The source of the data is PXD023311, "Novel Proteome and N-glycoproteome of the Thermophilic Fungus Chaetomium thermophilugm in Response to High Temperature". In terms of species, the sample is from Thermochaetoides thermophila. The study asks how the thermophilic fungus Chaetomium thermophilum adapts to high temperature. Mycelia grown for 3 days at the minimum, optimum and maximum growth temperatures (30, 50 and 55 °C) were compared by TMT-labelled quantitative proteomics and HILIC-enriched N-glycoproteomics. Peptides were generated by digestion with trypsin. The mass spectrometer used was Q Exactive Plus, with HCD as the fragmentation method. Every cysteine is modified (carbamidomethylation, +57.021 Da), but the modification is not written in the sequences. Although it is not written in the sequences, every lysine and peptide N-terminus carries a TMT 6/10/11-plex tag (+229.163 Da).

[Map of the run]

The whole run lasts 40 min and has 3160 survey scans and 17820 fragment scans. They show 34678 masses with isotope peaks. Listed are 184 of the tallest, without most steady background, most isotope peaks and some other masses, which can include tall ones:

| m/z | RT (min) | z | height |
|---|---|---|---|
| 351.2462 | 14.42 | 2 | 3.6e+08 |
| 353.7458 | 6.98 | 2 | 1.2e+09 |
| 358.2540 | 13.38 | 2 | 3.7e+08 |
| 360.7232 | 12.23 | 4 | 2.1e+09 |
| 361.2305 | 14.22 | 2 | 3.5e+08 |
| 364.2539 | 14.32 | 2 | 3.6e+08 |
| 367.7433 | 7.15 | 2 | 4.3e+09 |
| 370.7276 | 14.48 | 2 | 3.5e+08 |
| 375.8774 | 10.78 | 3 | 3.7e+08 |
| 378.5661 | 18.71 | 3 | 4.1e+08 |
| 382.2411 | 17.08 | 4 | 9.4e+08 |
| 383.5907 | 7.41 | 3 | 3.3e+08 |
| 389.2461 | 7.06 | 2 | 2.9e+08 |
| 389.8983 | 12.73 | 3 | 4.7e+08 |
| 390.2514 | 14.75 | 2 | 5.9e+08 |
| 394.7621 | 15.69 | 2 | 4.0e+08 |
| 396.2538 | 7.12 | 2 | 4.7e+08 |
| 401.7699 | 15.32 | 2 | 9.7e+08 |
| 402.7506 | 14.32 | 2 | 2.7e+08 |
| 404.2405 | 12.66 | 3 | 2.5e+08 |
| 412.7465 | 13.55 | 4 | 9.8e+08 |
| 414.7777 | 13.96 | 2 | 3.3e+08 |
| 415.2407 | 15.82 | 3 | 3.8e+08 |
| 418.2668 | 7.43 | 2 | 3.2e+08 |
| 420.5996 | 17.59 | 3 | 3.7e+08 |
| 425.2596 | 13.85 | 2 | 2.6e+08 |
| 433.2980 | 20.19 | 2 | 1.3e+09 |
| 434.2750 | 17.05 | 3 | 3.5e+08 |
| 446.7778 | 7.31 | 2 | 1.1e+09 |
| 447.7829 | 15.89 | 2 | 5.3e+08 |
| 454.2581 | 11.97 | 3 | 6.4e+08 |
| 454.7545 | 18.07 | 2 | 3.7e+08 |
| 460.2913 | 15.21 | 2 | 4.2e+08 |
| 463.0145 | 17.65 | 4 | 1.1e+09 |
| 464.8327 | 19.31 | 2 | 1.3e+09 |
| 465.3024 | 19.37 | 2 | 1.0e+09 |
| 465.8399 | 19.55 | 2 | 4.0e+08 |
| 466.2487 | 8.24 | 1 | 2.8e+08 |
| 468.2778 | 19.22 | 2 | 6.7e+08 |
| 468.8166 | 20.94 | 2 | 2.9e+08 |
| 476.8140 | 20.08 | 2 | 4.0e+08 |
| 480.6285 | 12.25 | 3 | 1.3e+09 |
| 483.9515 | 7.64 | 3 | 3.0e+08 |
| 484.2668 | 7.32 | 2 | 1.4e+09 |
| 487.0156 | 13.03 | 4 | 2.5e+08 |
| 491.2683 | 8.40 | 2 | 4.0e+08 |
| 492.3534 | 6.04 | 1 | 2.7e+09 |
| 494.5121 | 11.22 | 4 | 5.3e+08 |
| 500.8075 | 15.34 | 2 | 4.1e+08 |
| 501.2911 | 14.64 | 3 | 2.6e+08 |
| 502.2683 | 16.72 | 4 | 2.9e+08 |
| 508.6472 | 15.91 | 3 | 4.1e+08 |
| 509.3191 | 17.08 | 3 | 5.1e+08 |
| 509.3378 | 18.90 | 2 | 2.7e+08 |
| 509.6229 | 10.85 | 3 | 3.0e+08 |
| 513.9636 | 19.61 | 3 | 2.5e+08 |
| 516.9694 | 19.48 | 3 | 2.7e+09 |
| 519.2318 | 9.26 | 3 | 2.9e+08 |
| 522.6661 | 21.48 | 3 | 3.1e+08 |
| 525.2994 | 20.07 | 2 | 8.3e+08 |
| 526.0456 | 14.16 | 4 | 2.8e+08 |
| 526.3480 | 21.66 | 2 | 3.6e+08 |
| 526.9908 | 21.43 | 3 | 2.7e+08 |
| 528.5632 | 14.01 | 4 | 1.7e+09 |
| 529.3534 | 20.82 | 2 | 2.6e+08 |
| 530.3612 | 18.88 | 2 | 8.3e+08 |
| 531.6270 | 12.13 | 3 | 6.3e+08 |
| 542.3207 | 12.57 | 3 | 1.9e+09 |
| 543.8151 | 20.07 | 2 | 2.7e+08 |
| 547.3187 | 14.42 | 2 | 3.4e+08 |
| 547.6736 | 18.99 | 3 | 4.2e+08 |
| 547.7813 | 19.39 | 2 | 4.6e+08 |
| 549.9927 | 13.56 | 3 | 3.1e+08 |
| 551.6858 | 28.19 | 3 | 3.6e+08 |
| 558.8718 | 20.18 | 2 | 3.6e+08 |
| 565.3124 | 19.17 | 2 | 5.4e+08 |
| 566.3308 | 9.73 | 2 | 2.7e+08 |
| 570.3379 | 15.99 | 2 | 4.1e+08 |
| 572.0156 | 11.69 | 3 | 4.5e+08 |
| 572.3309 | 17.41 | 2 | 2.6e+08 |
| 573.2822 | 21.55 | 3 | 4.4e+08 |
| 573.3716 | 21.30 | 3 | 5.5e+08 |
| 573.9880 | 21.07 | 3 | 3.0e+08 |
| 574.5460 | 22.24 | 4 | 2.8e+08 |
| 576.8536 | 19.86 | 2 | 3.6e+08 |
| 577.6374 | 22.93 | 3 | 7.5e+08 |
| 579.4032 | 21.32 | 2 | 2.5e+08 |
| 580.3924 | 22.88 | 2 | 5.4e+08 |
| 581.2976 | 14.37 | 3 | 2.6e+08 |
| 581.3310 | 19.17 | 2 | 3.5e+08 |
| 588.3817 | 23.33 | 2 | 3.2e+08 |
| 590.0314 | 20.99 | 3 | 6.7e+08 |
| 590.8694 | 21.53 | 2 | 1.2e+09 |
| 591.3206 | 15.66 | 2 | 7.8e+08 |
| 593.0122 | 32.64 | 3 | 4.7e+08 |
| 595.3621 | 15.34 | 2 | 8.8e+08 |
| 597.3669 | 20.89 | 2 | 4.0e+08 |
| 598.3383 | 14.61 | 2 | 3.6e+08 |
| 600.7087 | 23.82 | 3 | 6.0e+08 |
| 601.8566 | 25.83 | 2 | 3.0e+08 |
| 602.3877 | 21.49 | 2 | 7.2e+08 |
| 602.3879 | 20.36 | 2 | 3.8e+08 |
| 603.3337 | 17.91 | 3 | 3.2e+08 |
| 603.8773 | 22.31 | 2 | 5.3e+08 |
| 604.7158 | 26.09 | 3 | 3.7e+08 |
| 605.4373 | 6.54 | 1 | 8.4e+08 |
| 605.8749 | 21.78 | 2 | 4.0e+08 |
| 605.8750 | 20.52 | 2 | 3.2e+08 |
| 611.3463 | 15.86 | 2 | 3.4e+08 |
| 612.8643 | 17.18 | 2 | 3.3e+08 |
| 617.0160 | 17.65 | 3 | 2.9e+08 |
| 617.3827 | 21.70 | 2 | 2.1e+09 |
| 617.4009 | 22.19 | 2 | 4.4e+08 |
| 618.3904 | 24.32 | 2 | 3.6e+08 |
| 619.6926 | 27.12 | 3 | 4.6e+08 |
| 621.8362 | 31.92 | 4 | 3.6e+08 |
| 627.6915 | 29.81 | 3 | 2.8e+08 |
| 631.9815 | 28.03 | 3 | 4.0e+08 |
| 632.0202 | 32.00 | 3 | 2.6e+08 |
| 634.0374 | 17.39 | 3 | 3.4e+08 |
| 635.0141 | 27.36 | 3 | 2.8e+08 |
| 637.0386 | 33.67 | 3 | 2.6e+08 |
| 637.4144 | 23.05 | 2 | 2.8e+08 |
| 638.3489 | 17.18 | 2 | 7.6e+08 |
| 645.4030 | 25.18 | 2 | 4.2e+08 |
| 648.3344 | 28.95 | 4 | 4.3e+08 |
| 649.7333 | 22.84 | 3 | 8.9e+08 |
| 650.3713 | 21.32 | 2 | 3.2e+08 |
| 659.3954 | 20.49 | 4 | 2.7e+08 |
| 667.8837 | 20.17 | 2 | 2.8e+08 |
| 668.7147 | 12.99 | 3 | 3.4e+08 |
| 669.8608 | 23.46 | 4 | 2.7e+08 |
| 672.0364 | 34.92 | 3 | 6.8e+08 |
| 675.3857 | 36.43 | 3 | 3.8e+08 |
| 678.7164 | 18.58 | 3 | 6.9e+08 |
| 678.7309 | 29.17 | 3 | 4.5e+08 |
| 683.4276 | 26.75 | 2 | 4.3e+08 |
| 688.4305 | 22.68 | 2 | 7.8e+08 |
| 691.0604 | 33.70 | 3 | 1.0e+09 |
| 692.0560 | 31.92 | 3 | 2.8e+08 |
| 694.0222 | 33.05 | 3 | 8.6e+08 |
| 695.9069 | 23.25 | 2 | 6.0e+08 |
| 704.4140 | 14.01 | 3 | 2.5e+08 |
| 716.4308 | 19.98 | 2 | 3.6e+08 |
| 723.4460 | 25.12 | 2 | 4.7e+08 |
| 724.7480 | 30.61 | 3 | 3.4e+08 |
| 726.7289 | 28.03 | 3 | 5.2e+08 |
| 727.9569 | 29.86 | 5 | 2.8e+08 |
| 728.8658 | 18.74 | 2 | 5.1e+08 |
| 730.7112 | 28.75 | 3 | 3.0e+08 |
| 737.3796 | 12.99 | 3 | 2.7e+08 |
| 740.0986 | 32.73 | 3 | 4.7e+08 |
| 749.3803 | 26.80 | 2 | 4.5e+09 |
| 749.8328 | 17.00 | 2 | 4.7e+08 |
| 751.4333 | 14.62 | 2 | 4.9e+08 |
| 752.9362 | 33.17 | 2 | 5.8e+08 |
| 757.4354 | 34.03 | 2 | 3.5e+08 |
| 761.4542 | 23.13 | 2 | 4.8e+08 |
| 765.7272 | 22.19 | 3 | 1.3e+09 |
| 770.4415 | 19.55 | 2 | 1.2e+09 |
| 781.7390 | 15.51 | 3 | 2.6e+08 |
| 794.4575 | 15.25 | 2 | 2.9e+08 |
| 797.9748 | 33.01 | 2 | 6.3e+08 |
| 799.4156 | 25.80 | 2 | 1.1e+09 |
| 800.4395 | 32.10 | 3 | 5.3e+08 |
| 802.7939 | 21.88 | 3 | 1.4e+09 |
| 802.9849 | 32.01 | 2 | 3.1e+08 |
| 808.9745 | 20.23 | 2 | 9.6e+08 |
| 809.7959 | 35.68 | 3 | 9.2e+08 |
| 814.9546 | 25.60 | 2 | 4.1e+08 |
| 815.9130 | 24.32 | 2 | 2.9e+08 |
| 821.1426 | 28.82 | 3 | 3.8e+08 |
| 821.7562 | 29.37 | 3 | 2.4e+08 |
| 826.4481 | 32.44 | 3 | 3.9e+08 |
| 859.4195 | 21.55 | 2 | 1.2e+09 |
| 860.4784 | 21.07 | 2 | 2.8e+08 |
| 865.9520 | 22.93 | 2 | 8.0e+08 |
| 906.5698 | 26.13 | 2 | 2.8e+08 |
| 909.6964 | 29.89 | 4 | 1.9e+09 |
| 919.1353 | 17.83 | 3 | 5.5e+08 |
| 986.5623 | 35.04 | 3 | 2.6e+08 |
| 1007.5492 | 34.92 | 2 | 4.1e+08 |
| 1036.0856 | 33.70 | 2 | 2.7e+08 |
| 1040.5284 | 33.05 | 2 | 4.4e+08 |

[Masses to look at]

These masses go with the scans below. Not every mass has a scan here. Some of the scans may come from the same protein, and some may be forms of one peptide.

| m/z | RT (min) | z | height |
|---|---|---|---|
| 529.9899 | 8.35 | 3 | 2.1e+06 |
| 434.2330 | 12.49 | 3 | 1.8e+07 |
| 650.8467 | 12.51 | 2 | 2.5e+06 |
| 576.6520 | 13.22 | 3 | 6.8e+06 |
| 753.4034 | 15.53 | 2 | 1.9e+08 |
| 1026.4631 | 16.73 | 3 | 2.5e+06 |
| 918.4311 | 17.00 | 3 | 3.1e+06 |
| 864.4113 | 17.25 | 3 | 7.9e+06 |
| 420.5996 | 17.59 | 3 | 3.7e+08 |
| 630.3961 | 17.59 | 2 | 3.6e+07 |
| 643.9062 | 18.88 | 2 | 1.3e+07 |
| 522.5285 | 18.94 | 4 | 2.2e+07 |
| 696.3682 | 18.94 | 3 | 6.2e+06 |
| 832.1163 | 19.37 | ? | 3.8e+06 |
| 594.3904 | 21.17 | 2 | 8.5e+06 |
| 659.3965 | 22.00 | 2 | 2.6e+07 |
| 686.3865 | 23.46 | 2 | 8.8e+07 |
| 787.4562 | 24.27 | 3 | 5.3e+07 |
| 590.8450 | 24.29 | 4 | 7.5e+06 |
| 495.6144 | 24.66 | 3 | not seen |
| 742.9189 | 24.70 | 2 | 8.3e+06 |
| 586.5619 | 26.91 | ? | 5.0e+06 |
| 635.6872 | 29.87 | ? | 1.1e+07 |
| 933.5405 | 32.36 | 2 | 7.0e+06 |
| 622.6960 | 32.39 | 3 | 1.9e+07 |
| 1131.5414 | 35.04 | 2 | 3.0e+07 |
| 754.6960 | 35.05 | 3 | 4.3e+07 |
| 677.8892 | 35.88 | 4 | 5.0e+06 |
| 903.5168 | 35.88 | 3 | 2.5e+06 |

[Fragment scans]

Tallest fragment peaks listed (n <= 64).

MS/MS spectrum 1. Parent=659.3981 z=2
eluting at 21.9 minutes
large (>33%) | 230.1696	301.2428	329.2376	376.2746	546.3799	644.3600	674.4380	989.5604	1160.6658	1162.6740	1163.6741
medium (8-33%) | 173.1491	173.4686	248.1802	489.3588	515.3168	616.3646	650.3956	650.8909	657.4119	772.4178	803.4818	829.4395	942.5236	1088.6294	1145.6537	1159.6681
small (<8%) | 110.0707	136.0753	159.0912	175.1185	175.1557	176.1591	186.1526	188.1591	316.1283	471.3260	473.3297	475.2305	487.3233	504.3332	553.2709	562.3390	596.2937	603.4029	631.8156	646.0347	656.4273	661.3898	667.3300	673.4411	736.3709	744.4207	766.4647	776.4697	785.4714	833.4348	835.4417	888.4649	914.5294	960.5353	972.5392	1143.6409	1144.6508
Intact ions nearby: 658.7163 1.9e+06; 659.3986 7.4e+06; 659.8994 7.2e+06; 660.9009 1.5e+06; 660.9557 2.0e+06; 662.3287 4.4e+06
Best match: VWEQGIK
How sure: 99%
From: Putative 60S ribosomal protein (CTHT_0059140, G0SD68, Chaetomium thermophilum)
Marked peaks:
- y1 +K, 376.2746
- y2 +I, 489.3588
- y3 +G, 546.3799
- y4 +Q, 674.4380
- y5 +E, 803.4818
- y6 +W, 989.5604
- b1 +V, 329.2376
- b2 +W, 515.3168
- b3 +E, 644.3600
- b4 +Q, 772.4178
- b5 +G, 829.4395
- b6 +I, 942.5236
- y4-H2O, 656.4273
- y4-NH3, 657.4119
- y5-H2O, 785.4714
- y6-NH3, 972.5392
- a1, 301.2428
- a2, 487.3233
- a3, 616.3646
- a4, 744.4207
- a6, 914.5294
- precursor-H2O++, 650.3956
- precursor-NH3++, 650.8909
- int(WE), 316.1283
- immonium W, 159.0912
- whole tag, 230.1696

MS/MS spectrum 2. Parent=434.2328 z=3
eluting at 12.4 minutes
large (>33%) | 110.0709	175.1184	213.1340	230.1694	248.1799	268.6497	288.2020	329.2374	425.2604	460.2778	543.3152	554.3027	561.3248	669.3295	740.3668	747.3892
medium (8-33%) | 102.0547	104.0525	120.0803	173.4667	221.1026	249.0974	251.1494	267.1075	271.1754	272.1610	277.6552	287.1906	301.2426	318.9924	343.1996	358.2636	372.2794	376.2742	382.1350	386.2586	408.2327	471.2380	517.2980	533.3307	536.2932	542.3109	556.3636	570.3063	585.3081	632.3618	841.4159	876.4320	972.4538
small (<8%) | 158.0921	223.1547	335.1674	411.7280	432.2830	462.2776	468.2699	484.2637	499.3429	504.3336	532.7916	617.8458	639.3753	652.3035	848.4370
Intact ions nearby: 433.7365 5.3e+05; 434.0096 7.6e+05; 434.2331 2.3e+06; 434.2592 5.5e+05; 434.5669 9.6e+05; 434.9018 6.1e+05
Best match: VMTADEHLR
How sure: 99%
From: Fe2OG dioxygenase domain-containing protein (CTHT_0064990, G0SG45, Chaetomium thermophilum)
Marked peaks:
- y1 +R, 175.1184
- y2 +L, 288.2020
- y3 +H, 425.2604
- y3++, 213.1340
- y4 +E, 554.3027
- y4++, 277.6552
- y5 +D, 669.3295
- y5++, 335.1674
- y6 +A, 740.3668
- y7 +T, 841.4159
- y8 +M, 972.4538
- b1 +V, 329.2374
- b2 +M, 460.2778
- b3 +T, 561.3248
- b4 +A, 632.3618
- b5 +D, 747.3892
- b6 +E, 876.4320
- y1-NH3, 158.0921
- y2-NH3, 271.1754
- y3-NH3, 408.2327
- y4-H2O, 536.2932
- y4-H2O++, 268.6497
- y5-NH3, 652.3035
- b3-H2O, 543.3152
- a1, 301.2426
- a2, 432.2830
- a3, 533.3307
- a6, 848.4370
- int(HL-CO), 223.1547
- int(EH-H2O), 249.0974
- int(HL), 251.1494
- int(EH), 267.1075
- int(DEH), 382.1350
- immonium E, 102.0547
- immonium M, 104.0525
- immonium H, 110.0709
- whole tag, 230.1694

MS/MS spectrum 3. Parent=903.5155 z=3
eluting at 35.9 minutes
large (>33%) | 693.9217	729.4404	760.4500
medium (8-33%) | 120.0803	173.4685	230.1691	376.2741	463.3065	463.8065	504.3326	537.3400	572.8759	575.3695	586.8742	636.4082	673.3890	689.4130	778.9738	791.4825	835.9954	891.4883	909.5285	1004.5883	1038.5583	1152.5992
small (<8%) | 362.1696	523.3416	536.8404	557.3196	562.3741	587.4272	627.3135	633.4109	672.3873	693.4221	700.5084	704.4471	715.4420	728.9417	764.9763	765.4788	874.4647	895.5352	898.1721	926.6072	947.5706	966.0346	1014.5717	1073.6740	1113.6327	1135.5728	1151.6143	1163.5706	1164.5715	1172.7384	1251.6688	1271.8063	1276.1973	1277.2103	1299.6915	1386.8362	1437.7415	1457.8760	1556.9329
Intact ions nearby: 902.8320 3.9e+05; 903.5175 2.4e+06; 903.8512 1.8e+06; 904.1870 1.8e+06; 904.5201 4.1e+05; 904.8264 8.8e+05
Best match: KLPEFVVDAVNFMANAQK
How sure: 99%
From: Adenylosuccinate synthetase (CTHT_0026290, G0S6I0, Chaetomium thermophilum)
Marked peaks:
- y1 +K, 376.2741
- y2 +Q, 504.3326
- y3 +A, 575.3695
- y4 +N, 689.4130
- y5 +A, 760.4500
- y6 +M, 891.4883
- y7 +F, 1038.5583
- y8 +N, 1152.5992
- y9 +V, 1251.6688
- y11 +DA, 1437.7415
- b1 +K, 587.4272
- b2 +L, 700.5084
- b4 +PE, 926.6072
- b4++, 463.8065
- b5 +F, 1073.6740
- b5++, 537.3400
- b6 +V, 1172.7384
- b6++, 586.8742
- b7 +V, 1271.8063
- b7++, 636.4082
- b8 +D, 1386.8362
- b8++, 693.9217
- b9 +A, 1457.8760
- b9++, 729.4404
- b10 +V, 1556.9329
- b10++, 778.9738
- b11++ +N, 835.9954
- b12++ +F, 909.5285
- y4-NH3, 672.3873
- y6-NH3, 874.4647
- y8-NH3, 1135.5728
- immonium F, 120.0803
- whole tag, 230.1691

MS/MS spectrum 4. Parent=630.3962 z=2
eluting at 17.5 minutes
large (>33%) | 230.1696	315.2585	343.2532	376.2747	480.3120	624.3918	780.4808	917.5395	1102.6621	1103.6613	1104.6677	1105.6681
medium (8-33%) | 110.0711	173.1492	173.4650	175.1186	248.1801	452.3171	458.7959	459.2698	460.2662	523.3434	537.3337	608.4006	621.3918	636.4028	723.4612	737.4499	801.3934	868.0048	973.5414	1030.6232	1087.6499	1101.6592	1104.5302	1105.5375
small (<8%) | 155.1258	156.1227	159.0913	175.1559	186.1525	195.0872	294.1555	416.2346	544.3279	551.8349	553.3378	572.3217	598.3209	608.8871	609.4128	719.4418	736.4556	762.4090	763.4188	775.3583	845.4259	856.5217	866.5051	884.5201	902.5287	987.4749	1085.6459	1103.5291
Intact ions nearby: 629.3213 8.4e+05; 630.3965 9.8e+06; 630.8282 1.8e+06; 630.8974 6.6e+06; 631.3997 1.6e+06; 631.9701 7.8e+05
Best match: LHGVTFK
How sure: 99%
From: Putative 60S ribosomal protein (CTHT_0059140, G0SD68, Chaetomium thermophilum)
Marked peaks:
- y1 +K, 376.2747
- y2 +F, 523.3434
- y3 +T, 624.3918
- y4 +V, 723.4612
- y5 +G, 780.4808
- y6 +H, 917.5395
- y6++, 459.2698
- b1 +L, 343.2532
- b2 +H, 480.3120
- b3 +G, 537.3337
- b4 +V, 636.4028
- b5 +T, 737.4499
- b6 +F, 884.5201
- b5-H2O, 719.4418
- b6-H2O, 866.5051
- a1, 315.2585
- a2, 452.3171
- a6, 856.5217
- precursor-H2O++, 621.3918
- int(HG), 195.0872
- int(HGV), 294.1555
- immonium H, 110.0711
- whole tag, 230.1696

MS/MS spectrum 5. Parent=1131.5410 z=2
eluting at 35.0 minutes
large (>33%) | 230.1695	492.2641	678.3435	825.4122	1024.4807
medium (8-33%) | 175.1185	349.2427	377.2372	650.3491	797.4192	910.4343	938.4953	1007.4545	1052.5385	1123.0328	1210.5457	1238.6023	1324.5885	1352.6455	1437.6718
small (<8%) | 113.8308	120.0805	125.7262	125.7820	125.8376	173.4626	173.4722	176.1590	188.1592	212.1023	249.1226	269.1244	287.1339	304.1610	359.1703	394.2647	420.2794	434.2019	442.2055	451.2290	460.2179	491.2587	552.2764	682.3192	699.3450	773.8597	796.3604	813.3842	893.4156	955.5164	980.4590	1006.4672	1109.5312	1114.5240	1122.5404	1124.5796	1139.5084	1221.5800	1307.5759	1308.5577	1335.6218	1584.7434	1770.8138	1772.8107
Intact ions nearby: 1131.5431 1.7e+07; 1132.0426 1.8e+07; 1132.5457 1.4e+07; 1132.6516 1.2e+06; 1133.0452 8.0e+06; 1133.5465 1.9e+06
Best match: FDWFLNADNPNFTFER
How sure: 99%
From: Cellulase (CTHT_0045500, G0S9D9, Chaetomium thermophilum)
Marked peaks:
- y1 +R, 175.1185
- y2 +E, 304.1610
- y3 +F, 451.2290
- y4 +T, 552.2764
- y5 +F, 699.3450
- y6 +N, 813.3842
- y7 +P, 910.4343
- y8 +N, 1024.4807
- y9 +D, 1139.5084
- y10 +A, 1210.5457
- y11 +N, 1324.5885
- y12 +L, 1437.6718
- y13 +F, 1584.7434
- y14 +W, 1770.8138
- b1 +F, 377.2372
- b2 +D, 492.2641
- b3 +W, 678.3435
- b4 +F, 825.4122
- b5 +L, 938.4953
- b6 +N, 1052.5385
- b8 +AD, 1238.6023
- b9 +N, 1352.6455
- y2-NH3, 287.1339
- y3-NH3, 434.2019
- y5-NH3, 682.3192
- y6-NH3, 796.3604
- y7-NH3, 893.4156
- y8-H2O, 1006.4672
- y8-NH3, 1007.4545
- b8-NH3, 1221.5800
- b9-NH3, 1335.6218
- a1, 349.2427
- a3, 650.3491
- a4, 797.4192
- precursor-H2O++, 1122.5404
- precursor-NH3++, 1123.0328
- int(NP), 212.1023
- int(FT), 249.1226
- int(PNF), 359.1703
- int(PNFT), 460.2179
- immonium F, 120.0805
- whole tag, 230.1695

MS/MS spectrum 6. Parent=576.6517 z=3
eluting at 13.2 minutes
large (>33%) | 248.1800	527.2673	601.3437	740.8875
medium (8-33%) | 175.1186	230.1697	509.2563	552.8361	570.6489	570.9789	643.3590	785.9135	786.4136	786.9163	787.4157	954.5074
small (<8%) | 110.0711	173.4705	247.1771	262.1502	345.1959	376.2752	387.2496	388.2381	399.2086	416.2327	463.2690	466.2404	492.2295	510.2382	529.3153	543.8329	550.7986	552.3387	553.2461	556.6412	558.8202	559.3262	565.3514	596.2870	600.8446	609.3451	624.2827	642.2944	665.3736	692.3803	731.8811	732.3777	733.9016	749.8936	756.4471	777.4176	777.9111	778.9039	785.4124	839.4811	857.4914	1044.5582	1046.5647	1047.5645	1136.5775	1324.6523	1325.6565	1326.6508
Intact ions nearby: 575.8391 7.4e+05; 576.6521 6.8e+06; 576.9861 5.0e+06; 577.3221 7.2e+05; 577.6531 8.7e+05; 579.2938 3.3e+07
Best match: TSPQLPTQSPSLSR
How sure: 45%
From: Zinc finger domain-containing protein (CTHT_0023530, G0S4U2, Chaetomium thermophilum), if the peptide is right
Marked peaks:
- y1 +R, 175.1186
- y2 +S, 262.1502
- b4, 643.3590
- b5 +L, 756.4471
- y9-H2O, 954.5074
- precursor-H2O+++, 570.6489
- precursor-NH3+++, 570.9789
- whole tag, 230.1697

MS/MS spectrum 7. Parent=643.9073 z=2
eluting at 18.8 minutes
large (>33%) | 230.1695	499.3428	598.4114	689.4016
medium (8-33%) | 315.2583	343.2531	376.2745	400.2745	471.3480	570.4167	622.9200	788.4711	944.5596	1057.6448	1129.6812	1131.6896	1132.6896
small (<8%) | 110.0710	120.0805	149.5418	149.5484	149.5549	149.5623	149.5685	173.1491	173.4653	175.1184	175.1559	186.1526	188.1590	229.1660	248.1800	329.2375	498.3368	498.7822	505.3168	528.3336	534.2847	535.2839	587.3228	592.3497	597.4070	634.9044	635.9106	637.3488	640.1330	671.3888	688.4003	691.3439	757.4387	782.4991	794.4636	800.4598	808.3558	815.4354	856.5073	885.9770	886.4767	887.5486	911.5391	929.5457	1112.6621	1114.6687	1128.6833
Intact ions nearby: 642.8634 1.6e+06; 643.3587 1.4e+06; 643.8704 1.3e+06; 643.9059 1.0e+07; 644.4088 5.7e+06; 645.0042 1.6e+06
Best match: LGVVPSEK
How sure: 99%
From: Fe2OG dioxygenase domain-containing protein (CTHT_0064990, G0SG45, Chaetomium thermophilum)
Marked peaks:
- y1 +K, 376.2745
- y2 +E, 505.3168
- y3 +S, 592.3497
- y4 +P, 689.4016
- y5 +V, 788.4711
- y7 +GV, 944.5596
- b1 +L, 343.2531
- b2 +G, 400.2745
- b3 +V, 499.3428
- b4 +V, 598.4114
- b6 +PS, 782.4991
- b7 +E, 911.5391
- y4-H2O, 671.3888
- a1, 315.2583
- a3, 471.3480
- a4, 570.4167
- precursor-H2O++, 634.9044
- whole tag, 230.1695

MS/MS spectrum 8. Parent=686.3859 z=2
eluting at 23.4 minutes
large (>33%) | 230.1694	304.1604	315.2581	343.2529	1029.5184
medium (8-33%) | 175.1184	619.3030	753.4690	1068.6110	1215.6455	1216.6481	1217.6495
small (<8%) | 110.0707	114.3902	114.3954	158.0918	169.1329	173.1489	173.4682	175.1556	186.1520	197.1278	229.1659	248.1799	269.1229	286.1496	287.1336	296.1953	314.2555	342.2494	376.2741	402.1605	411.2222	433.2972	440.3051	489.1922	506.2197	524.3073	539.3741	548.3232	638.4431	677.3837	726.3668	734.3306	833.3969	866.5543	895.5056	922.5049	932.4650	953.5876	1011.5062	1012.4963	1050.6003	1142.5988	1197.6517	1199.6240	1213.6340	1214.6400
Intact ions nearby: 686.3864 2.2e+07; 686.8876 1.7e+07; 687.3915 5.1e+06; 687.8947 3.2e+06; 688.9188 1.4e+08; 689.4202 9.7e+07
Best match: IPVVDISDER
How sure: 99%
From: Fe2OG dioxygenase domain-containing protein (CTHT_0064990, G0SG45, Chaetomium thermophilum)
Marked peaks:
- y1 +R, 175.1184
- y2 +E, 304.1604
- y4 +SD, 506.2197
- y5 +I, 619.3030
- y6 +D, 734.3306
- y7 +V, 833.3969
- y8 +V, 932.4650
- y9 +P, 1029.5184
- b1 +I, 343.2529
- b2 +P, 440.3051
- b3 +V, 539.3741
- b4 +V, 638.4431
- b5 +D, 753.4690
- b6 +I, 866.5543
- b7 +S, 953.5876
- b8 +D, 1068.6110
- b9 +E, 1197.6517
- y1-NH3, 158.0918
- y2-H2O, 286.1496
- y2-NH3, 287.1336
- y3-NH3, 402.1605
- y4-NH3, 489.1922
- y9-H2O, 1011.5062
- y9-NH3, 1012.4963
- b8-H2O, 1050.6003
- a1, 315.2581
- precursor-H2O++, 677.3837
- int(PV-CO), 169.1329
- int(PV), 197.1278
- int(PVV), 296.1953
- int(PVVD), 411.2222
- int(PVVDI), 524.3073
- whole tag, 230.1694

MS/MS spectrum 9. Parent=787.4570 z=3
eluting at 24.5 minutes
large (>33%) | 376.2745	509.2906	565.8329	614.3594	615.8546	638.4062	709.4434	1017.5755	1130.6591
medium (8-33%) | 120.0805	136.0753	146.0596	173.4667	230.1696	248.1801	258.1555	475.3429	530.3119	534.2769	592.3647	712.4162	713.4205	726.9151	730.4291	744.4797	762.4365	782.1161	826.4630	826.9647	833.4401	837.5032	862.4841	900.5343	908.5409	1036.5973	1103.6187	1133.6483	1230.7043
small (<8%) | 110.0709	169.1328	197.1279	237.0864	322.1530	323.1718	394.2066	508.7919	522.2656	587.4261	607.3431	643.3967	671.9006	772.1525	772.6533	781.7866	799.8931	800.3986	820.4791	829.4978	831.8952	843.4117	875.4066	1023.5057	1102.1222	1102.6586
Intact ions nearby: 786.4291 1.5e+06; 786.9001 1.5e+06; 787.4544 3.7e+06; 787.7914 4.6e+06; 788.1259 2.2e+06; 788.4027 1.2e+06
Best match: KWEDLPPQAQAYVK
How sure: 99%
From: Adenylosuccinate synthetase (CTHT_0026290, G0S6I0, Chaetomium thermophilum)
Marked peaks:
- y1 +K, 376.2745
- y2 +V, 475.3429
- y3 +Y, 638.4062
- y4 +A, 709.4434
- y5 +Q, 837.5032
- y6 +A, 908.5409
- y7 +Q, 1036.5973
- y8 +P, 1133.6483
- y9 +P, 1230.7043
- y9++, 615.8546
- b1 +K, 587.4261
- b4 +WED, 1017.5755
- b4++, 509.2906
- b5 +L, 1130.6591
- b5++, 565.8329
- b6++ +P, 614.3594
- b8++ +PQ, 726.9151
- b9++ +A, 762.4365
- b10++ +Q, 826.4630
- y5-NH3, 820.4791
- y9-NH3++, 607.3431
- a5, 1102.6586
- precursor-NH3+++, 781.7866
- int(PPQ), 323.1718
- int(PPQA), 394.2066
- int(PPQAQ), 522.2656
- immonium Y, 136.0753
- whole tag, 230.1696
- precursor-NH3+++ iso1, 782.1161
- b10++ iso1, 826.9647

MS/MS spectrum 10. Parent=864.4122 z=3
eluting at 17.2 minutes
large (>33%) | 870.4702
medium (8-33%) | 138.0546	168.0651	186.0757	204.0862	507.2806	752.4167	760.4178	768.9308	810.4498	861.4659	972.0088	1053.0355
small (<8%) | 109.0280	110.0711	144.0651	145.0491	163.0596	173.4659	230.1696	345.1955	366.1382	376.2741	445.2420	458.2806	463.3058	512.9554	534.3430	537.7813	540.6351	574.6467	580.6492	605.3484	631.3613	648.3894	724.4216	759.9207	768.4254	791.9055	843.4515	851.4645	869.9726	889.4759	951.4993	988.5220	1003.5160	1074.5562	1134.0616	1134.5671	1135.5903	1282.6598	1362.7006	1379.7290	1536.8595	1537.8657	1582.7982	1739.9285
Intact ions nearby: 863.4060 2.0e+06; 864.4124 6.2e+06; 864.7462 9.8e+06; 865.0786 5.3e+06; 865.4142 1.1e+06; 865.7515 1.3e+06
Best match: DIFFHN(+1054.37)ASK
How sure: 90%
From: Carboxylic ester hydrolase (CTHT_0020750, G0S3E7, Chaetomium thermophilum)
Marked peaks:
- y1 +K, 376.2741
- y2 +S, 463.3058
- y3 +A, 534.3430
- y4 +N, 648.3894
- b1 +D, 345.1955
- b2 +I, 458.2806
- b3 +F, 605.3484
- b4 +F, 752.4167
- b5 +H, 889.4759
- b5++, 445.2420
- b6 +N, 1003.5160
- b7 +A, 1074.5562
- b7++, 537.7813
- y4-NH3, 631.3613
- y5-NH3, 768.4254
- a4, 724.4216
- ox HexNAc fragment, 138.0546
- ox HexNAc fragment, 144.0651
- ox HexNAc-2H2O, 168.0651
- ox HexNAc-H2O, 186.0757
- ox HexNAc, 204.0862
- ox HexHexNAc, 366.1382
- Y0+++, 512.9554
- Y1+++, 580.6492
- Y0++, 768.9308
- Y1++, 870.4702
- Y2++, 972.0088
- Y3++, 1053.0355
- Y4++, 1134.0616
- Y0, 1536.8595
- Y1, 1739.9285
- immonium H, 110.0711
- whole tag, 230.1696
- Y4++ iso1, 1134.5671
- Y0 iso1, 1537.8657

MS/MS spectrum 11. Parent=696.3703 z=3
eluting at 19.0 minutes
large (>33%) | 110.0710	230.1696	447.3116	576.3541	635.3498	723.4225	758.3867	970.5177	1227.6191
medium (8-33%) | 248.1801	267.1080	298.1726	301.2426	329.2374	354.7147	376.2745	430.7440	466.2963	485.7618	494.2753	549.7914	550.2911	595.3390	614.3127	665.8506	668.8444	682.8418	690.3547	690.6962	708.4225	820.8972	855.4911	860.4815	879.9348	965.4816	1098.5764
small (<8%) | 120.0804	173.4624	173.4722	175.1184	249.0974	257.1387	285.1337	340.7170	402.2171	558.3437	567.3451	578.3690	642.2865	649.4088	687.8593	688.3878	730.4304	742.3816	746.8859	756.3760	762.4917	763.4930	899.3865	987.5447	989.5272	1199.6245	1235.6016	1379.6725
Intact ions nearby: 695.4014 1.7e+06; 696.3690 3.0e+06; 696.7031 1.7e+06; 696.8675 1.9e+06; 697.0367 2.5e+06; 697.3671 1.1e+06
Best match: VHEIFDQEHFEAK
How sure: 99%
From: Adenylosuccinate synthetase (CTHT_0026290, G0S6I0, Chaetomium thermophilum)
Marked peaks:
- y1 +K, 376.2745
- y2 +A, 447.3116
- y3 +E, 576.3541
- y4 +F, 723.4225
- y5 +H, 860.4815
- y5++, 430.7440
- y6 +E, 989.5272
- y9 +FDQ, 1379.6725
- y10++ +I, 746.8859
- y12++ +HE, 879.9348
- b1 +V, 329.2374
- b2 +H, 466.2963
- b3 +E, 595.3390
- b3++, 298.1726
- b4 +I, 708.4225
- b4++, 354.7147
- b5 +F, 855.4911
- b6 +D, 970.5177
- b6++, 485.7618
- b7 +Q, 1098.5764
- b7++, 549.7914
- b8 +E, 1227.6191
- b8++, 614.3127
- b9++ +H, 682.8418
- b10++ +F, 756.3760
- b11++ +E, 820.8972
- y3-H2O, 558.3437
- y7-H2O++, 550.2911
- a1, 301.2426
- a3, 567.3451
- a8, 1199.6245
- precursor-NH3+++, 690.6962
- int(HE-H2O), 249.0974
- int(HF-CO), 257.1387
- int(HE), 267.1080
- int(HF), 285.1337
- immonium H, 110.0710
- immonium F, 120.0804
- whole tag, 230.1696

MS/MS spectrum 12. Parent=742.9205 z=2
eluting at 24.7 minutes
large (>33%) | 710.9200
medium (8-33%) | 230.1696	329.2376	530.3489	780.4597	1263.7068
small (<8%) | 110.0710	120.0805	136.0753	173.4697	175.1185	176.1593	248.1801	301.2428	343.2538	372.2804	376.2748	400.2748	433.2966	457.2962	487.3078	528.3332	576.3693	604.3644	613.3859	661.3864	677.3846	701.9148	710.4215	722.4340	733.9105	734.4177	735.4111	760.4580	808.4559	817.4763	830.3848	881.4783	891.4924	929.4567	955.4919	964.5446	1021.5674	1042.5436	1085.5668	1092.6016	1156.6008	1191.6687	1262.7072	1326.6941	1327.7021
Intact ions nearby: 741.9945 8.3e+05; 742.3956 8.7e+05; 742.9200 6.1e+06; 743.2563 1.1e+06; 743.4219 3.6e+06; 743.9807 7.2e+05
Best match: VAGFGFM(+15.99)PGK
How sure: 99%
From: Carboxylic ester hydrolase (CTHT_0020750, G0S3E7, Chaetomium thermophilum)
Marked peaks:
- y1 +K, 376.2748
- y2 +G, 433.2966
- y3 +P, 530.3489
- y4 +M(+15.99), 677.3846
- y6 +GF, 881.4783
- y8 +GF, 1085.5668
- y9 +A, 1156.6008
- b1 +V, 329.2376
- b2 +A, 400.2748
- b3 +G, 457.2962
- b4 +F, 604.3644
- b5 +G, 661.3864
- b6 +F, 808.4559
- b7 +M(+15.99), 955.4919
- y4-CH4SO, 613.3859
- y5-CH4SO, 760.4580
- y6-CH4SO, 817.4763
- y7-CH4SO, 964.5446
- y8-CH4SO, 1021.5674
- y9-CH4SO, 1092.6016
- b7-CH4SO, 891.4924
- a1, 301.2428
- a2, 372.2804
- a4, 576.3693
- a6, 780.4597
- precursor-CH4SO++, 710.9200
- precursor-H2O++, 733.9105
- immonium F, 120.0805
- whole tag, 230.1696
- precursor-H2O++ iso1, 734.4177

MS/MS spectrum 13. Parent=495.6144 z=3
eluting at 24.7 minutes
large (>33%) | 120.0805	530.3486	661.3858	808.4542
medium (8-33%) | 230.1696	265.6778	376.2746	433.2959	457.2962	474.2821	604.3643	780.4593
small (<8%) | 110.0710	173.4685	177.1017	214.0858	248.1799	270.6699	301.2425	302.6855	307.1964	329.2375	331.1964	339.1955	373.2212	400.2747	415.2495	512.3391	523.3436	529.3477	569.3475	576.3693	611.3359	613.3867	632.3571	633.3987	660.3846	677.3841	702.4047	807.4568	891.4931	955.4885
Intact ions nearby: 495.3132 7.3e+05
The same neutral mass as scan 12, at another charge and at about the same time. The peaks in common include that scan's b4, b5, b6, b7, y1, y2, y3 and y4.
Best match: VAGFGFM(+15.99)PGK
How sure: 99%
From: Carboxylic ester hydrolase (CTHT_0020750, G0S3E7, Chaetomium thermophilum)
Marked peaks:
- y1 +K, 376.2746
- y2 +G, 433.2959
- y3 +P, 530.3486
- y3++, 265.6778
- y4 +M(+15.99), 677.3841
- y4++, 339.1955
- b1 +V, 329.2375
- b2 +A, 400.2747
- b3 +G, 457.2962
- b4 +F, 604.3643
- b5 +G, 661.3858
- b6 +F, 808.4542
- b7 +M(+15.99), 955.4885
- y3-H2O, 512.3391
- y4-CH4SO, 613.3867
- y4-CH4SO++, 307.1964
- b7-CH4SO, 891.4931
- a1, 301.2425
- a4, 576.3693
- a6, 780.4593
- precursor-CH4SO+++, 474.2821
- immonium F, 120.0805
- whole tag, 230.1696

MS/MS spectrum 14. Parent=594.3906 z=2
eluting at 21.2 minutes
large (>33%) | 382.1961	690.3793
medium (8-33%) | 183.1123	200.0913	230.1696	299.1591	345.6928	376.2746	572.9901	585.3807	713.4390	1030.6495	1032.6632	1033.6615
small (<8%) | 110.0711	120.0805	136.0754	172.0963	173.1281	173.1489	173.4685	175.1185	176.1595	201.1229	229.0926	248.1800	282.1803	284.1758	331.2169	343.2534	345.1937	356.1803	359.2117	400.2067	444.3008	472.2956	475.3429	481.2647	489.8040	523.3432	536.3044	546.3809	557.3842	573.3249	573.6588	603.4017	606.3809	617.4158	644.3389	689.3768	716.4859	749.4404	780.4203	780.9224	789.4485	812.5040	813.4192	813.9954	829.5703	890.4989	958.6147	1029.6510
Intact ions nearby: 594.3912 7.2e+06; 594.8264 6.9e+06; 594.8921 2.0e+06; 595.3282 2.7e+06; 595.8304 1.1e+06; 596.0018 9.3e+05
Best match: EIIGVAK
How sure: 70%
Next best: EIIGAVK - 30%
The peaks leave doubt about the order of one residue pair.
From: Adenylosuccinate synthetase (CTHT_0026290, G0S6I0, Chaetomium thermophilum), if the peptide is right
Marked peaks for the leading candidate:
- y1 +K, 376.2746
- y3 +VA, 546.3809
- y4 +G, 603.4017
- y5 +I, 716.4859
- y6 +I, 829.5703
- b1 +E, 359.2117
- b2 +I, 472.2956
- b3 +I, 585.3807
- b6 +GVA, 812.5040
- a1, 331.2169
- a2, 444.3008
- a3, 557.3842
- whole tag, 230.1696

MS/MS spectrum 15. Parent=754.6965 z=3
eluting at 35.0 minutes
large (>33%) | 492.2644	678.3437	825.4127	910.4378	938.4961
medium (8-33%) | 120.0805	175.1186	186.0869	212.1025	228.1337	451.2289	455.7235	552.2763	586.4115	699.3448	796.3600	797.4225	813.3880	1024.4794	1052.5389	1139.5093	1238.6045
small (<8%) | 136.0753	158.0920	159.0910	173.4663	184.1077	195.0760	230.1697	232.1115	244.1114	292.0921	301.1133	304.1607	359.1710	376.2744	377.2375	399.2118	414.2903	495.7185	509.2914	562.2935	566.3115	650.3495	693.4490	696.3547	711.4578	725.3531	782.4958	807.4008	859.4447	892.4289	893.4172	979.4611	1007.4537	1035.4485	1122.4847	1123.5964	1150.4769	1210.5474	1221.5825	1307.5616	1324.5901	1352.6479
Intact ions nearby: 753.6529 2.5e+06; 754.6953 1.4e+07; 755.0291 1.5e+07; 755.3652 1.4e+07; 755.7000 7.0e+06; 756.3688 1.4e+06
The same neutral mass as scan 5, in a different charge state and at about the same time. The peaks in common include that scan's y4, y5, y6, y7, y8, y9, y10 and y11.
Best match: FDWFLNADNPNFTFER
How sure: 99%
From: Cellulase (CTHT_0045500, G0S9D9, Chaetomium thermophilum)
Marked peaks:
- y1 +R, 175.1186
- y2 +E, 304.1607
- y3 +F, 451.2289
- y4 +T, 552.2763
- y5 +F, 699.3448
- y6 +N, 813.3880
- y7 +P, 910.4378
- y7++, 455.7235
- y8 +N, 1024.4794
- y9 +D, 1139.5093
- y10 +A, 1210.5474
- y11 +N, 1324.5901
- b1 +F, 377.2375
- b2 +D, 492.2644
- b3 +W, 678.3437
- b4 +F, 825.4127
- b5 +L, 938.4961
- b6 +N, 1052.5389
- b8 +AD, 1238.6045
- b9 +N, 1352.6479
- y1-NH3, 158.0920
- y6-NH3, 796.3600
- y7-H2O, 892.4289
- y7-NH3, 893.4172
- y8-NH3, 1007.4537
- y9-NH3, 1122.4847
- y11-NH3, 1307.5616
- b4-H2O, 807.4008
- b8-NH3, 1221.5825
- a3, 650.3495
- a4, 797.4225
- int(NP-CO), 184.1077
- int(NA), 186.0869
- int(NP), 212.1025
- int(LN), 228.1337
- int(NAD), 301.1133
- int(PNF), 359.1710
- immonium F, 120.0805
- immonium W, 159.0910
- whole tag, 230.1697

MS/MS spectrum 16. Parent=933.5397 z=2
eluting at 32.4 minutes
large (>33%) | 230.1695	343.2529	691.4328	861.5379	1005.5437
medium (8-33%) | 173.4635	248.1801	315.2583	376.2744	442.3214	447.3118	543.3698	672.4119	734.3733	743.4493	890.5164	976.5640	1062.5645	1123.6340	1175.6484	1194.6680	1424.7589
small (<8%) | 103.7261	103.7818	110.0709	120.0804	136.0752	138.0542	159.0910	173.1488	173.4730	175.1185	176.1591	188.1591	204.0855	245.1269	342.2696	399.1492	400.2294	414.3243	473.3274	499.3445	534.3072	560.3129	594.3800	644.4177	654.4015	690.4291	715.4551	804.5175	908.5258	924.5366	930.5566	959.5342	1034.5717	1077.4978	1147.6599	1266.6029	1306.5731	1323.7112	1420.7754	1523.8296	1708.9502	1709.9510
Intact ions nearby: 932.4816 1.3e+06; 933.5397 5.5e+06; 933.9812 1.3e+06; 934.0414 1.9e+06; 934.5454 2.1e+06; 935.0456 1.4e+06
Best match: IVTEAFN(+0.98)GIPFAK
How sure: 99%
From: Carboxylic ester hydrolase (CTHT_0020750, G0S3E7, Chaetomium thermophilum)
Marked peaks:
- y1 +K, 376.2744
- y2 +A, 447.3118
- y3 +F, 594.3800
- y4 +P, 691.4328
- y5 +I, 804.5175
- y6 +G, 861.5379
- y7 +N(+0.98), 976.5640
- y8 +F, 1123.6340
- y9 +A, 1194.6680
- y10 +E, 1323.7112
- y11 +T, 1424.7589
- y12 +V, 1523.8296
- b1 +I, 343.2529
- b2 +V, 442.3214
- b3 +T, 543.3698
- b4 +E, 672.4119
- b5 +A, 743.4493
- b6 +F, 890.5164
- b7 +N(+0.98), 1005.5437
- b8 +G, 1062.5645
- b9 +I, 1175.6484
- y7-NH3, 959.5342
- b4-H2O, 654.4015
- a1, 315.2583
- a2, 414.3243
- a4, 644.4177
- a5, 715.4551
- a8, 1034.5717
- a9, 1147.6599
- precursor-H2O++, 924.5366
- int(PF), 245.1269
- immonium F, 120.0804
- whole tag, 230.1695

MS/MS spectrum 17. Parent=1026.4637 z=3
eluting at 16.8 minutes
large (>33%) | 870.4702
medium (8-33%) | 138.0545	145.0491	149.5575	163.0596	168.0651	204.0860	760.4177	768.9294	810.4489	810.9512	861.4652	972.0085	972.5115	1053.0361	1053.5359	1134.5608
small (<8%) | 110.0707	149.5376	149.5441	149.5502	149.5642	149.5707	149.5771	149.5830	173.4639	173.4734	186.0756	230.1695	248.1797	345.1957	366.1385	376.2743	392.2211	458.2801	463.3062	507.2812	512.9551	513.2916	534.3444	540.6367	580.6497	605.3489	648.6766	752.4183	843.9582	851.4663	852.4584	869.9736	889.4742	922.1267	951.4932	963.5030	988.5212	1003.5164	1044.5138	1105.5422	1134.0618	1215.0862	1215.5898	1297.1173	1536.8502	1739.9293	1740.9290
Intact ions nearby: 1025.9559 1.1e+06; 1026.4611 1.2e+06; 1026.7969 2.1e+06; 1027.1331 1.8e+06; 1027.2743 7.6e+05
Best match: DIFFHN(+1540.53)ASK
How sure: 90%
From: Carboxylic ester hydrolase (CTHT_0020750, G0S3E7, Chaetomium thermophilum)
Marked peaks:
- y1 +K, 376.2743
- y2 +S, 463.3062
- y3 +A, 534.3444
- b1 +D, 345.1957
- b2 +I, 458.2801
- b3 +F, 605.3489
- b4 +F, 752.4183
- b5 +H, 889.4742
- b6 +N, 1003.5164
- ox HexNAc fragment, 138.0545
- ox HexNAc-2H2O, 168.0651
- ox HexNAc-H2O, 186.0756
- ox HexNAc, 204.0860
- ox HexHexNAc, 366.1385
- Y0+++, 512.9551
- Y1+++, 580.6497
- Y0++, 768.9294
- Y1++, 870.4702
- Y2++, 972.0085
- Y3++, 1053.0361
- Y4++, 1134.0618
- Y5++, 1215.0862
- Y0, 1536.8502
- Y1, 1739.9293
- immonium H, 110.0707
- whole tag, 230.1695
- Y0+++ iso1, 513.2916
- Y2++ iso1, 972.5115
- Y3++ iso1, 1053.5359
- Y1 iso1, 1740.9290

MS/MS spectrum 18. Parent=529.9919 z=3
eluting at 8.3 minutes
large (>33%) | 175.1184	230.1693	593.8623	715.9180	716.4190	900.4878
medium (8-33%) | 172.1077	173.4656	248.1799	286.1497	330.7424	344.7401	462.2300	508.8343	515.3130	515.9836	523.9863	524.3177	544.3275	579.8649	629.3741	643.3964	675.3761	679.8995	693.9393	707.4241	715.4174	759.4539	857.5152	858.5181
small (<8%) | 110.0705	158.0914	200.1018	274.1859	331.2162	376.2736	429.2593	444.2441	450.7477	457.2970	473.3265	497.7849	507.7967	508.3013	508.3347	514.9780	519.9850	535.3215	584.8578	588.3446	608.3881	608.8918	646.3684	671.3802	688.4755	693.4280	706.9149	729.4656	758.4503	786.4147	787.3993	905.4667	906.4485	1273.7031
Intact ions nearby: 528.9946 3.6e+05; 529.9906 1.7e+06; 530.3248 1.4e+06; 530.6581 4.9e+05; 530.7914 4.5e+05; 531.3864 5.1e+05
Best match: TKPQSSVVQR
How sure: 99%
From: Ubiquitin thiolesterase-like protein (CTHT_0065550, G0SG97, Chaetomium thermophilum)
Marked peaks:
- y1 +R, 175.1184
- y5, 588.3446
- y6 +S, 675.3761
- y8 +PQ, 900.4878
- y8++, 450.7477
- y9++ +K, 629.3741
- b1 +T, 331.2162
- b2 +K, 688.4755
- b2++, 344.7401
- b4++ +PQ, 457.2970
- b6++ +SS, 544.3275
- b7++ +V, 593.8623
- b8++ +V, 643.3964
- b9++ +Q, 707.4241
- y1-NH3, 158.0914
- y2-NH3, 286.1497
- y7-NH3, 786.4147
- b6-H2O++, 535.3215
- b7-H2O++, 584.8578
- precursor-H2O+++, 523.9863
- precursor-NH3+++, 524.3177
- whole tag, 230.1693

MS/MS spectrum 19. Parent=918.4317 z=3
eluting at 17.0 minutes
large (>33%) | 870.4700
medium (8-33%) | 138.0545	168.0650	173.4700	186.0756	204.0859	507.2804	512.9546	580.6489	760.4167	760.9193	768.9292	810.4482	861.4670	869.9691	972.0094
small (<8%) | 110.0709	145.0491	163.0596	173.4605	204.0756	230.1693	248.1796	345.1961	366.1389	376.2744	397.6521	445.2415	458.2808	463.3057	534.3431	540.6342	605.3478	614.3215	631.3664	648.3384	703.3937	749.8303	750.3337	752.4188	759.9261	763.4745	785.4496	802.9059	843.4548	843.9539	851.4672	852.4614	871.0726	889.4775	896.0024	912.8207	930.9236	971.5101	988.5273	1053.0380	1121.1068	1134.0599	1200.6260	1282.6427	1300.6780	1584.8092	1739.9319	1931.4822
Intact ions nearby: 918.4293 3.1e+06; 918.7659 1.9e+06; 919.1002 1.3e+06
Best match: DIFFHN(+1216.42)ASK
How sure: 90%
From: Carboxylic ester hydrolase (CTHT_0020750, G0S3E7, Chaetomium thermophilum)
Marked peaks:
- y1 +K, 376.2744
- y2 +S, 463.3057
- y3 +A, 534.3431
- y5 +HN, 785.4496
- b1 +D, 345.1961
- b2 +I, 458.2808
- b3 +F, 605.3478
- b4 +F, 752.4188
- b5 +H, 889.4775
- b5++, 445.2415
- y4-NH3, 631.3664
- ox HexNAc fragment, 138.0545
- ox HexNAc-2H2O, 168.0650
- ox HexNAc-H2O, 186.0756
- ox HexNAc, 204.0859
- ox HexHexNAc, 366.1389
- Y0+++, 512.9546
- Y1+++, 580.6489
- Y2+++, 648.3384
- Y0++, 768.9292
- Y1++, 870.4700
- Y2++, 972.0094
- Y3++, 1053.0380
- Y4++, 1134.0599
- Y1, 1739.9319
- immonium H, 110.0709
- whole tag, 230.1693

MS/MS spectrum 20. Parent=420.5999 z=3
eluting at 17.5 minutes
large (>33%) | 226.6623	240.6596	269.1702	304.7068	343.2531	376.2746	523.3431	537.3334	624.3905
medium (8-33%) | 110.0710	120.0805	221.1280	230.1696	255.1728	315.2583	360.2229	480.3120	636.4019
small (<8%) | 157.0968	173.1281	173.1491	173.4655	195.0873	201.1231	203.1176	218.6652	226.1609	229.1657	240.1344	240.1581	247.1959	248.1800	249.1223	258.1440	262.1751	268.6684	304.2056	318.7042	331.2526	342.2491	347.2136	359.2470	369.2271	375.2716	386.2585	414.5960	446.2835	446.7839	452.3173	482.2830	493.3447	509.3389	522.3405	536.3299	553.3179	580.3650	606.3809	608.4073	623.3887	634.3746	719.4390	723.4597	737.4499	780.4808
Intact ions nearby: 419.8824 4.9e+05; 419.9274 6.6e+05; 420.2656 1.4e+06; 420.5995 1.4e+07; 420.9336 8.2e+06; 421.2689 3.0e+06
Same neutral mass as scan 4, at another charge and at about the same time. Recurring here: scan 4's b3, b4, b5, y1, y2, y3, y4 and y5.
Best match: LHGVTFK
How sure: 99%
From: Putative 60S ribosomal protein (CTHT_0059140, G0SD68, Chaetomium thermophilum)
Marked peaks:
- y1 +K, 376.2746
- y2 +F, 523.3431
- y2++, 262.1751
- y3 +T, 624.3905
- y4 +V, 723.4597
- y5 +G, 780.4808
- b1 +L, 343.2531
- b2 +H, 480.3120
- b2++, 240.6596
- b3 +G, 537.3334
- b3++, 269.1702
- b4 +V, 636.4019
- b4++, 318.7042
- b5 +T, 737.4499
- b5++, 369.2271
- y1-NH3, 359.2470
- y3-H2O, 606.3809
- b5-H2O, 719.4390
- b5-H2O++, 360.2229
- a1, 315.2583
- a2, 452.3173
- a3, 509.3389
- a4, 608.4073
- precursor-H2O+++, 414.5960
- int(GV), 157.0968
- int(VT-CO), 173.1281
- int(HG), 195.0873
- int(VT), 201.1231
- int(TF-CO), 221.1280
- int(GVT-H2O), 240.1344
- int(TF), 249.1223
- int(GVT), 258.1440
- immonium H, 110.0710
- immonium F, 120.0805
- whole tag, 230.1696

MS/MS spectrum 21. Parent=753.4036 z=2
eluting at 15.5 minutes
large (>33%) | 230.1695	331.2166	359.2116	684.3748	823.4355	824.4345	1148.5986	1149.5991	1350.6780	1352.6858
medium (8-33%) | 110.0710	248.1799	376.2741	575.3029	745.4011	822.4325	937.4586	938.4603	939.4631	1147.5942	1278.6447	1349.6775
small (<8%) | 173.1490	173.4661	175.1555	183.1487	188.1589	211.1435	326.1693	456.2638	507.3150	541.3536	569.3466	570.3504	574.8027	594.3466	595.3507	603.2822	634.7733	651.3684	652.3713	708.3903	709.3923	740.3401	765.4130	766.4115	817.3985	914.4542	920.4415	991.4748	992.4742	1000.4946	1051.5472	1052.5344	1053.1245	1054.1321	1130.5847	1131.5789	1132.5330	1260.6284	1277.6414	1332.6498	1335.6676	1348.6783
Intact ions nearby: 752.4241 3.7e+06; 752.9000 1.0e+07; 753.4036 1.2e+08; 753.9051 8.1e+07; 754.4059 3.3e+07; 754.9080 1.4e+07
Best match: not identified

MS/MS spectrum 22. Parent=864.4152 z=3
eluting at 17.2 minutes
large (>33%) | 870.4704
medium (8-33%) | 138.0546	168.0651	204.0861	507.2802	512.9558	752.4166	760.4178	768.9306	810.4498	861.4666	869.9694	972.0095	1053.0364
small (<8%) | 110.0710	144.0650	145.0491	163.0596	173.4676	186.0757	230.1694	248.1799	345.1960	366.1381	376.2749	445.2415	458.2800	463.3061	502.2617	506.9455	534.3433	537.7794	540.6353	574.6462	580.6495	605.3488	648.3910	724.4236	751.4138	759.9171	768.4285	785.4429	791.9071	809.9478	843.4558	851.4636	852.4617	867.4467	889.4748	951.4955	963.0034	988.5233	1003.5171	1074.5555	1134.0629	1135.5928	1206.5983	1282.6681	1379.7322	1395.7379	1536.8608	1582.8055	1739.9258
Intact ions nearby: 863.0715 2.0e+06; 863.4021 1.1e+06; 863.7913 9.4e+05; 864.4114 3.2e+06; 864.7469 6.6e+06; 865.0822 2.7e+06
Best match: DIFFHN(+1054.37)ASK
How sure: 90%
From: Carboxylic ester hydrolase (CTHT_0020750, G0S3E7, Chaetomium thermophilum)
Marked peaks:
- y1 +K, 376.2749
- y2 +S, 463.3061
- y3 +A, 534.3433
- y4 +N, 648.3910
- y5 +H, 785.4429
- b1 +D, 345.1960
- b2 +I, 458.2800
- b3 +F, 605.3488
- b4 +F, 752.4166
- b5 +H, 889.4748
- b5++, 445.2415
- b6 +N, 1003.5171
- b6++, 502.2617
- b7 +A, 1074.5555
- b7++, 537.7794
- a4, 724.4236
- ox HexNAc fragment, 138.0546
- ox HexNAc fragment, 144.0650
- ox HexNAc-2H2O, 168.0651
- ox HexNAc-H2O, 186.0757
- ox HexNAc, 204.0861
- ox HexHexNAc, 366.1381
- Y0+++, 512.9558
- Y1+++, 580.6495
- Y0++, 768.9306
- Y1++, 870.4704
- Y2++, 972.0095
- Y3++, 1053.0364
- Y4++, 1134.0629
- Y0, 1536.8608
- Y1, 1739.9258
- immonium H, 110.0710
- whole tag, 230.1694

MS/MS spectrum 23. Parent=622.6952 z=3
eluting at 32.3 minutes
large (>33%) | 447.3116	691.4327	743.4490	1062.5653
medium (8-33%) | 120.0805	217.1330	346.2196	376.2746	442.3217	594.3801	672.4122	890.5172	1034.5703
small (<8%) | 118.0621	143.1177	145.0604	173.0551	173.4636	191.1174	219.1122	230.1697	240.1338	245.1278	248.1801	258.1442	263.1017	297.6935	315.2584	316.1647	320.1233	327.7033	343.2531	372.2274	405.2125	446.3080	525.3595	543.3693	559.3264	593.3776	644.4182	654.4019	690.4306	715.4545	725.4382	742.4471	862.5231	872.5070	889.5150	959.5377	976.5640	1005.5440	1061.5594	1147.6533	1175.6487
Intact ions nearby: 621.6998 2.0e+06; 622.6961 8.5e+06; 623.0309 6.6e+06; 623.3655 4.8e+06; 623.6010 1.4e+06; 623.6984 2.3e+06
Same neutral mass as scan 16, in a different charge state and at about the same time. The peaks in common include that scan's b7, b8, b9, y1, y2, y3, y4 and y7.
Best match: IVTEAFN(+0.98)GIPFAK
How sure: 95%
From: Carboxylic ester hydrolase (CTHT_0020750, G0S3E7, Chaetomium thermophilum)
Marked peaks:
- y1 +K, 376.2746
- y2 +A, 447.3116
- y3 +F, 594.3801
- y3++, 297.6935
- y4 +P, 691.4327
- y4++, 346.2196
- y7 +N(+0.98)GI, 976.5640
- b1 +I, 343.2531
- b2 +V, 442.3217
- b3 +T, 543.3693
- b4 +E, 672.4122
- b5 +A, 743.4490
- b6 +F, 890.5172
- b7 +N(+0.98), 1005.5440
- b8 +G, 1062.5653
- b9 +I, 1175.6487
- y7-NH3, 959.5377
- b3-H2O, 525.3595
- b4-H2O, 654.4019
- b5-H2O, 725.4382
- b6-H2O, 872.5070
- a1, 315.2584
- a4, 644.4182
- a5, 715.4545
- a6, 862.5231
- a8, 1034.5703
- a9, 1147.6533
- int(N(+0.98)G-CO), 145.0604
- int(N(+0.98)G), 173.0551
- int(AF-CO), 191.1174
- int(PF-CO), 217.1330
- int(AF), 219.1122
- int(PF), 245.1278
- int(FN(+0.98)), 263.1017
- int(PFA), 316.1647
- int(FN(+0.98)G), 320.1233
- immonium F, 120.0805
- whole tag, 230.1697

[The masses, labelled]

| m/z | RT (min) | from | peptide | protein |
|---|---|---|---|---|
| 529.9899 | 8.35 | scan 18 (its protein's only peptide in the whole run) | TKPQSSVVQR | Ubiquitin thiolesterase-like protein (G0SG97) (rests on one peptide) |
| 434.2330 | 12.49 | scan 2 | VMTADEHLR | Fe2OG dioxygenase domain-containing protein (G0SG45) |
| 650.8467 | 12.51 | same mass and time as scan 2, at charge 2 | VMTADEHLR | Fe2OG dioxygenase domain-containing protein (G0SG45) |
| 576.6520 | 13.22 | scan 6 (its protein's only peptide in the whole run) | TSPQLPTQSPSLSR (only a guess) | Zinc finger domain-containing protein (G0S4U2), if the peptide is right (rests on one peptide) |
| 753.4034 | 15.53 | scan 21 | unlabelled | - |
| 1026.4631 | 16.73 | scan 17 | DIFFHN(+1540.53)ASK | Carboxylic ester hydrolase (G0S3E7) |
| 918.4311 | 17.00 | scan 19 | DIFFHN(+1216.42)ASK | Carboxylic ester hydrolase (G0S3E7) |
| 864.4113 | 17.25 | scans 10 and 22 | DIFFHN(+1054.37)ASK | Carboxylic ester hydrolase (G0S3E7) |
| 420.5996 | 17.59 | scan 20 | LHGVTFK | Putative 60S ribosomal protein (G0SD68) |
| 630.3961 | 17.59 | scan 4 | LHGVTFK | Putative 60S ribosomal protein (G0SD68) |
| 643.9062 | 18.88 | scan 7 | LGVVPSEK | Fe2OG dioxygenase domain-containing protein (G0SG45) |
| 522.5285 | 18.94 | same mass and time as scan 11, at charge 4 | VHEIFDQEHFEAK | Adenylosuccinate synthetase (G0S6I0) |
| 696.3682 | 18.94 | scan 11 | VHEIFDQEHFEAK | Adenylosuccinate synthetase (G0S6I0) |
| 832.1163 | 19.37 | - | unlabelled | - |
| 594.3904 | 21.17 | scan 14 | EIIGVAK (uncertain) | Adenylosuccinate synthetase (G0S6I0), if the peptide is right |
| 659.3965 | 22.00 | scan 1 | VWEQGIK | Putative 60S ribosomal protein (G0SD68) |
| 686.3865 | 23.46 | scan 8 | IPVVDISDER | Fe2OG dioxygenase domain-containing protein (G0SG45) |
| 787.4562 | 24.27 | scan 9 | KWEDLPPQAQAYVK | Adenylosuccinate synthetase (G0S6I0) |
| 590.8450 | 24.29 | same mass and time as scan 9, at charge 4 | KWEDLPPQAQAYVK | Adenylosuccinate synthetase (G0S6I0) |
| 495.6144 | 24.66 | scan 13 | VAGFGFM(+15.99)PGK | Carboxylic ester hydrolase (G0S3E7) |
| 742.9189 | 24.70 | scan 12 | VAGFGFM(+15.99)PGK | Carboxylic ester hydrolase (G0S3E7) |
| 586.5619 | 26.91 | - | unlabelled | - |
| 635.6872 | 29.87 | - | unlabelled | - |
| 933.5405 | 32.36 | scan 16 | IVTEAFN(+0.98)GIPFAK | Carboxylic ester hydrolase (G0S3E7) |
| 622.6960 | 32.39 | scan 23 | IVTEAFN(+0.98)GIPFAK | Carboxylic ester hydrolase (G0S3E7) |
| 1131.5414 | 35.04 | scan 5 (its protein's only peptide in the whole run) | FDWFLNADNPNFTFER | Cellulase (G0S9D9) (rests on one peptide) |
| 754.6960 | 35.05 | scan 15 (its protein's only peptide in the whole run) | FDWFLNADNPNFTFER | Cellulase (G0S9D9) (rests on one peptide) |
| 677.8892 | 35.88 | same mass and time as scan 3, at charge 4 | KLPEFVVDAVNFMANAQK | Adenylosuccinate synthetase (G0S6I0) |
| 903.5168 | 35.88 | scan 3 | KLPEFVVDAVNFMANAQK | Adenylosuccinate synthetase (G0S6I0) |

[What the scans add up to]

- Scans 1, 4 and 20: 2 peptides of Putative 60S ribosomal protein (CTHT_0059140, G0SD68, Chaetomium thermophilum). These scans cover residues 28-34 and 67-73 of its 120 residues.
- Scans 2, 7 and 8: 3 peptides of Fe2OG dioxygenase domain-containing protein (CTHT_0064990, G0SG45, Chaetomium thermophilum). These scans cover residues 7-16, 310-317 and 345-353 of its 384 residues.
- Scans 3, 9 and 11: 3 peptides of Adenylosuccinate synthetase (CTHT_0026290, G0S6I0, Chaetomium thermophilum). These scans cover residues 148-160, 193-210 and 385-398 of its 423 residues. Scan 14 may belong here too.
- Scans 10, 12, 13, 16, 17, 19, 22 and 23: 3 peptides of Carboxylic ester hydrolase (CTHT_0020750, G0S3E7, Chaetomium thermophilum). These scans cover residues 49-61, 188-197 and 394-402 of its 576 residues.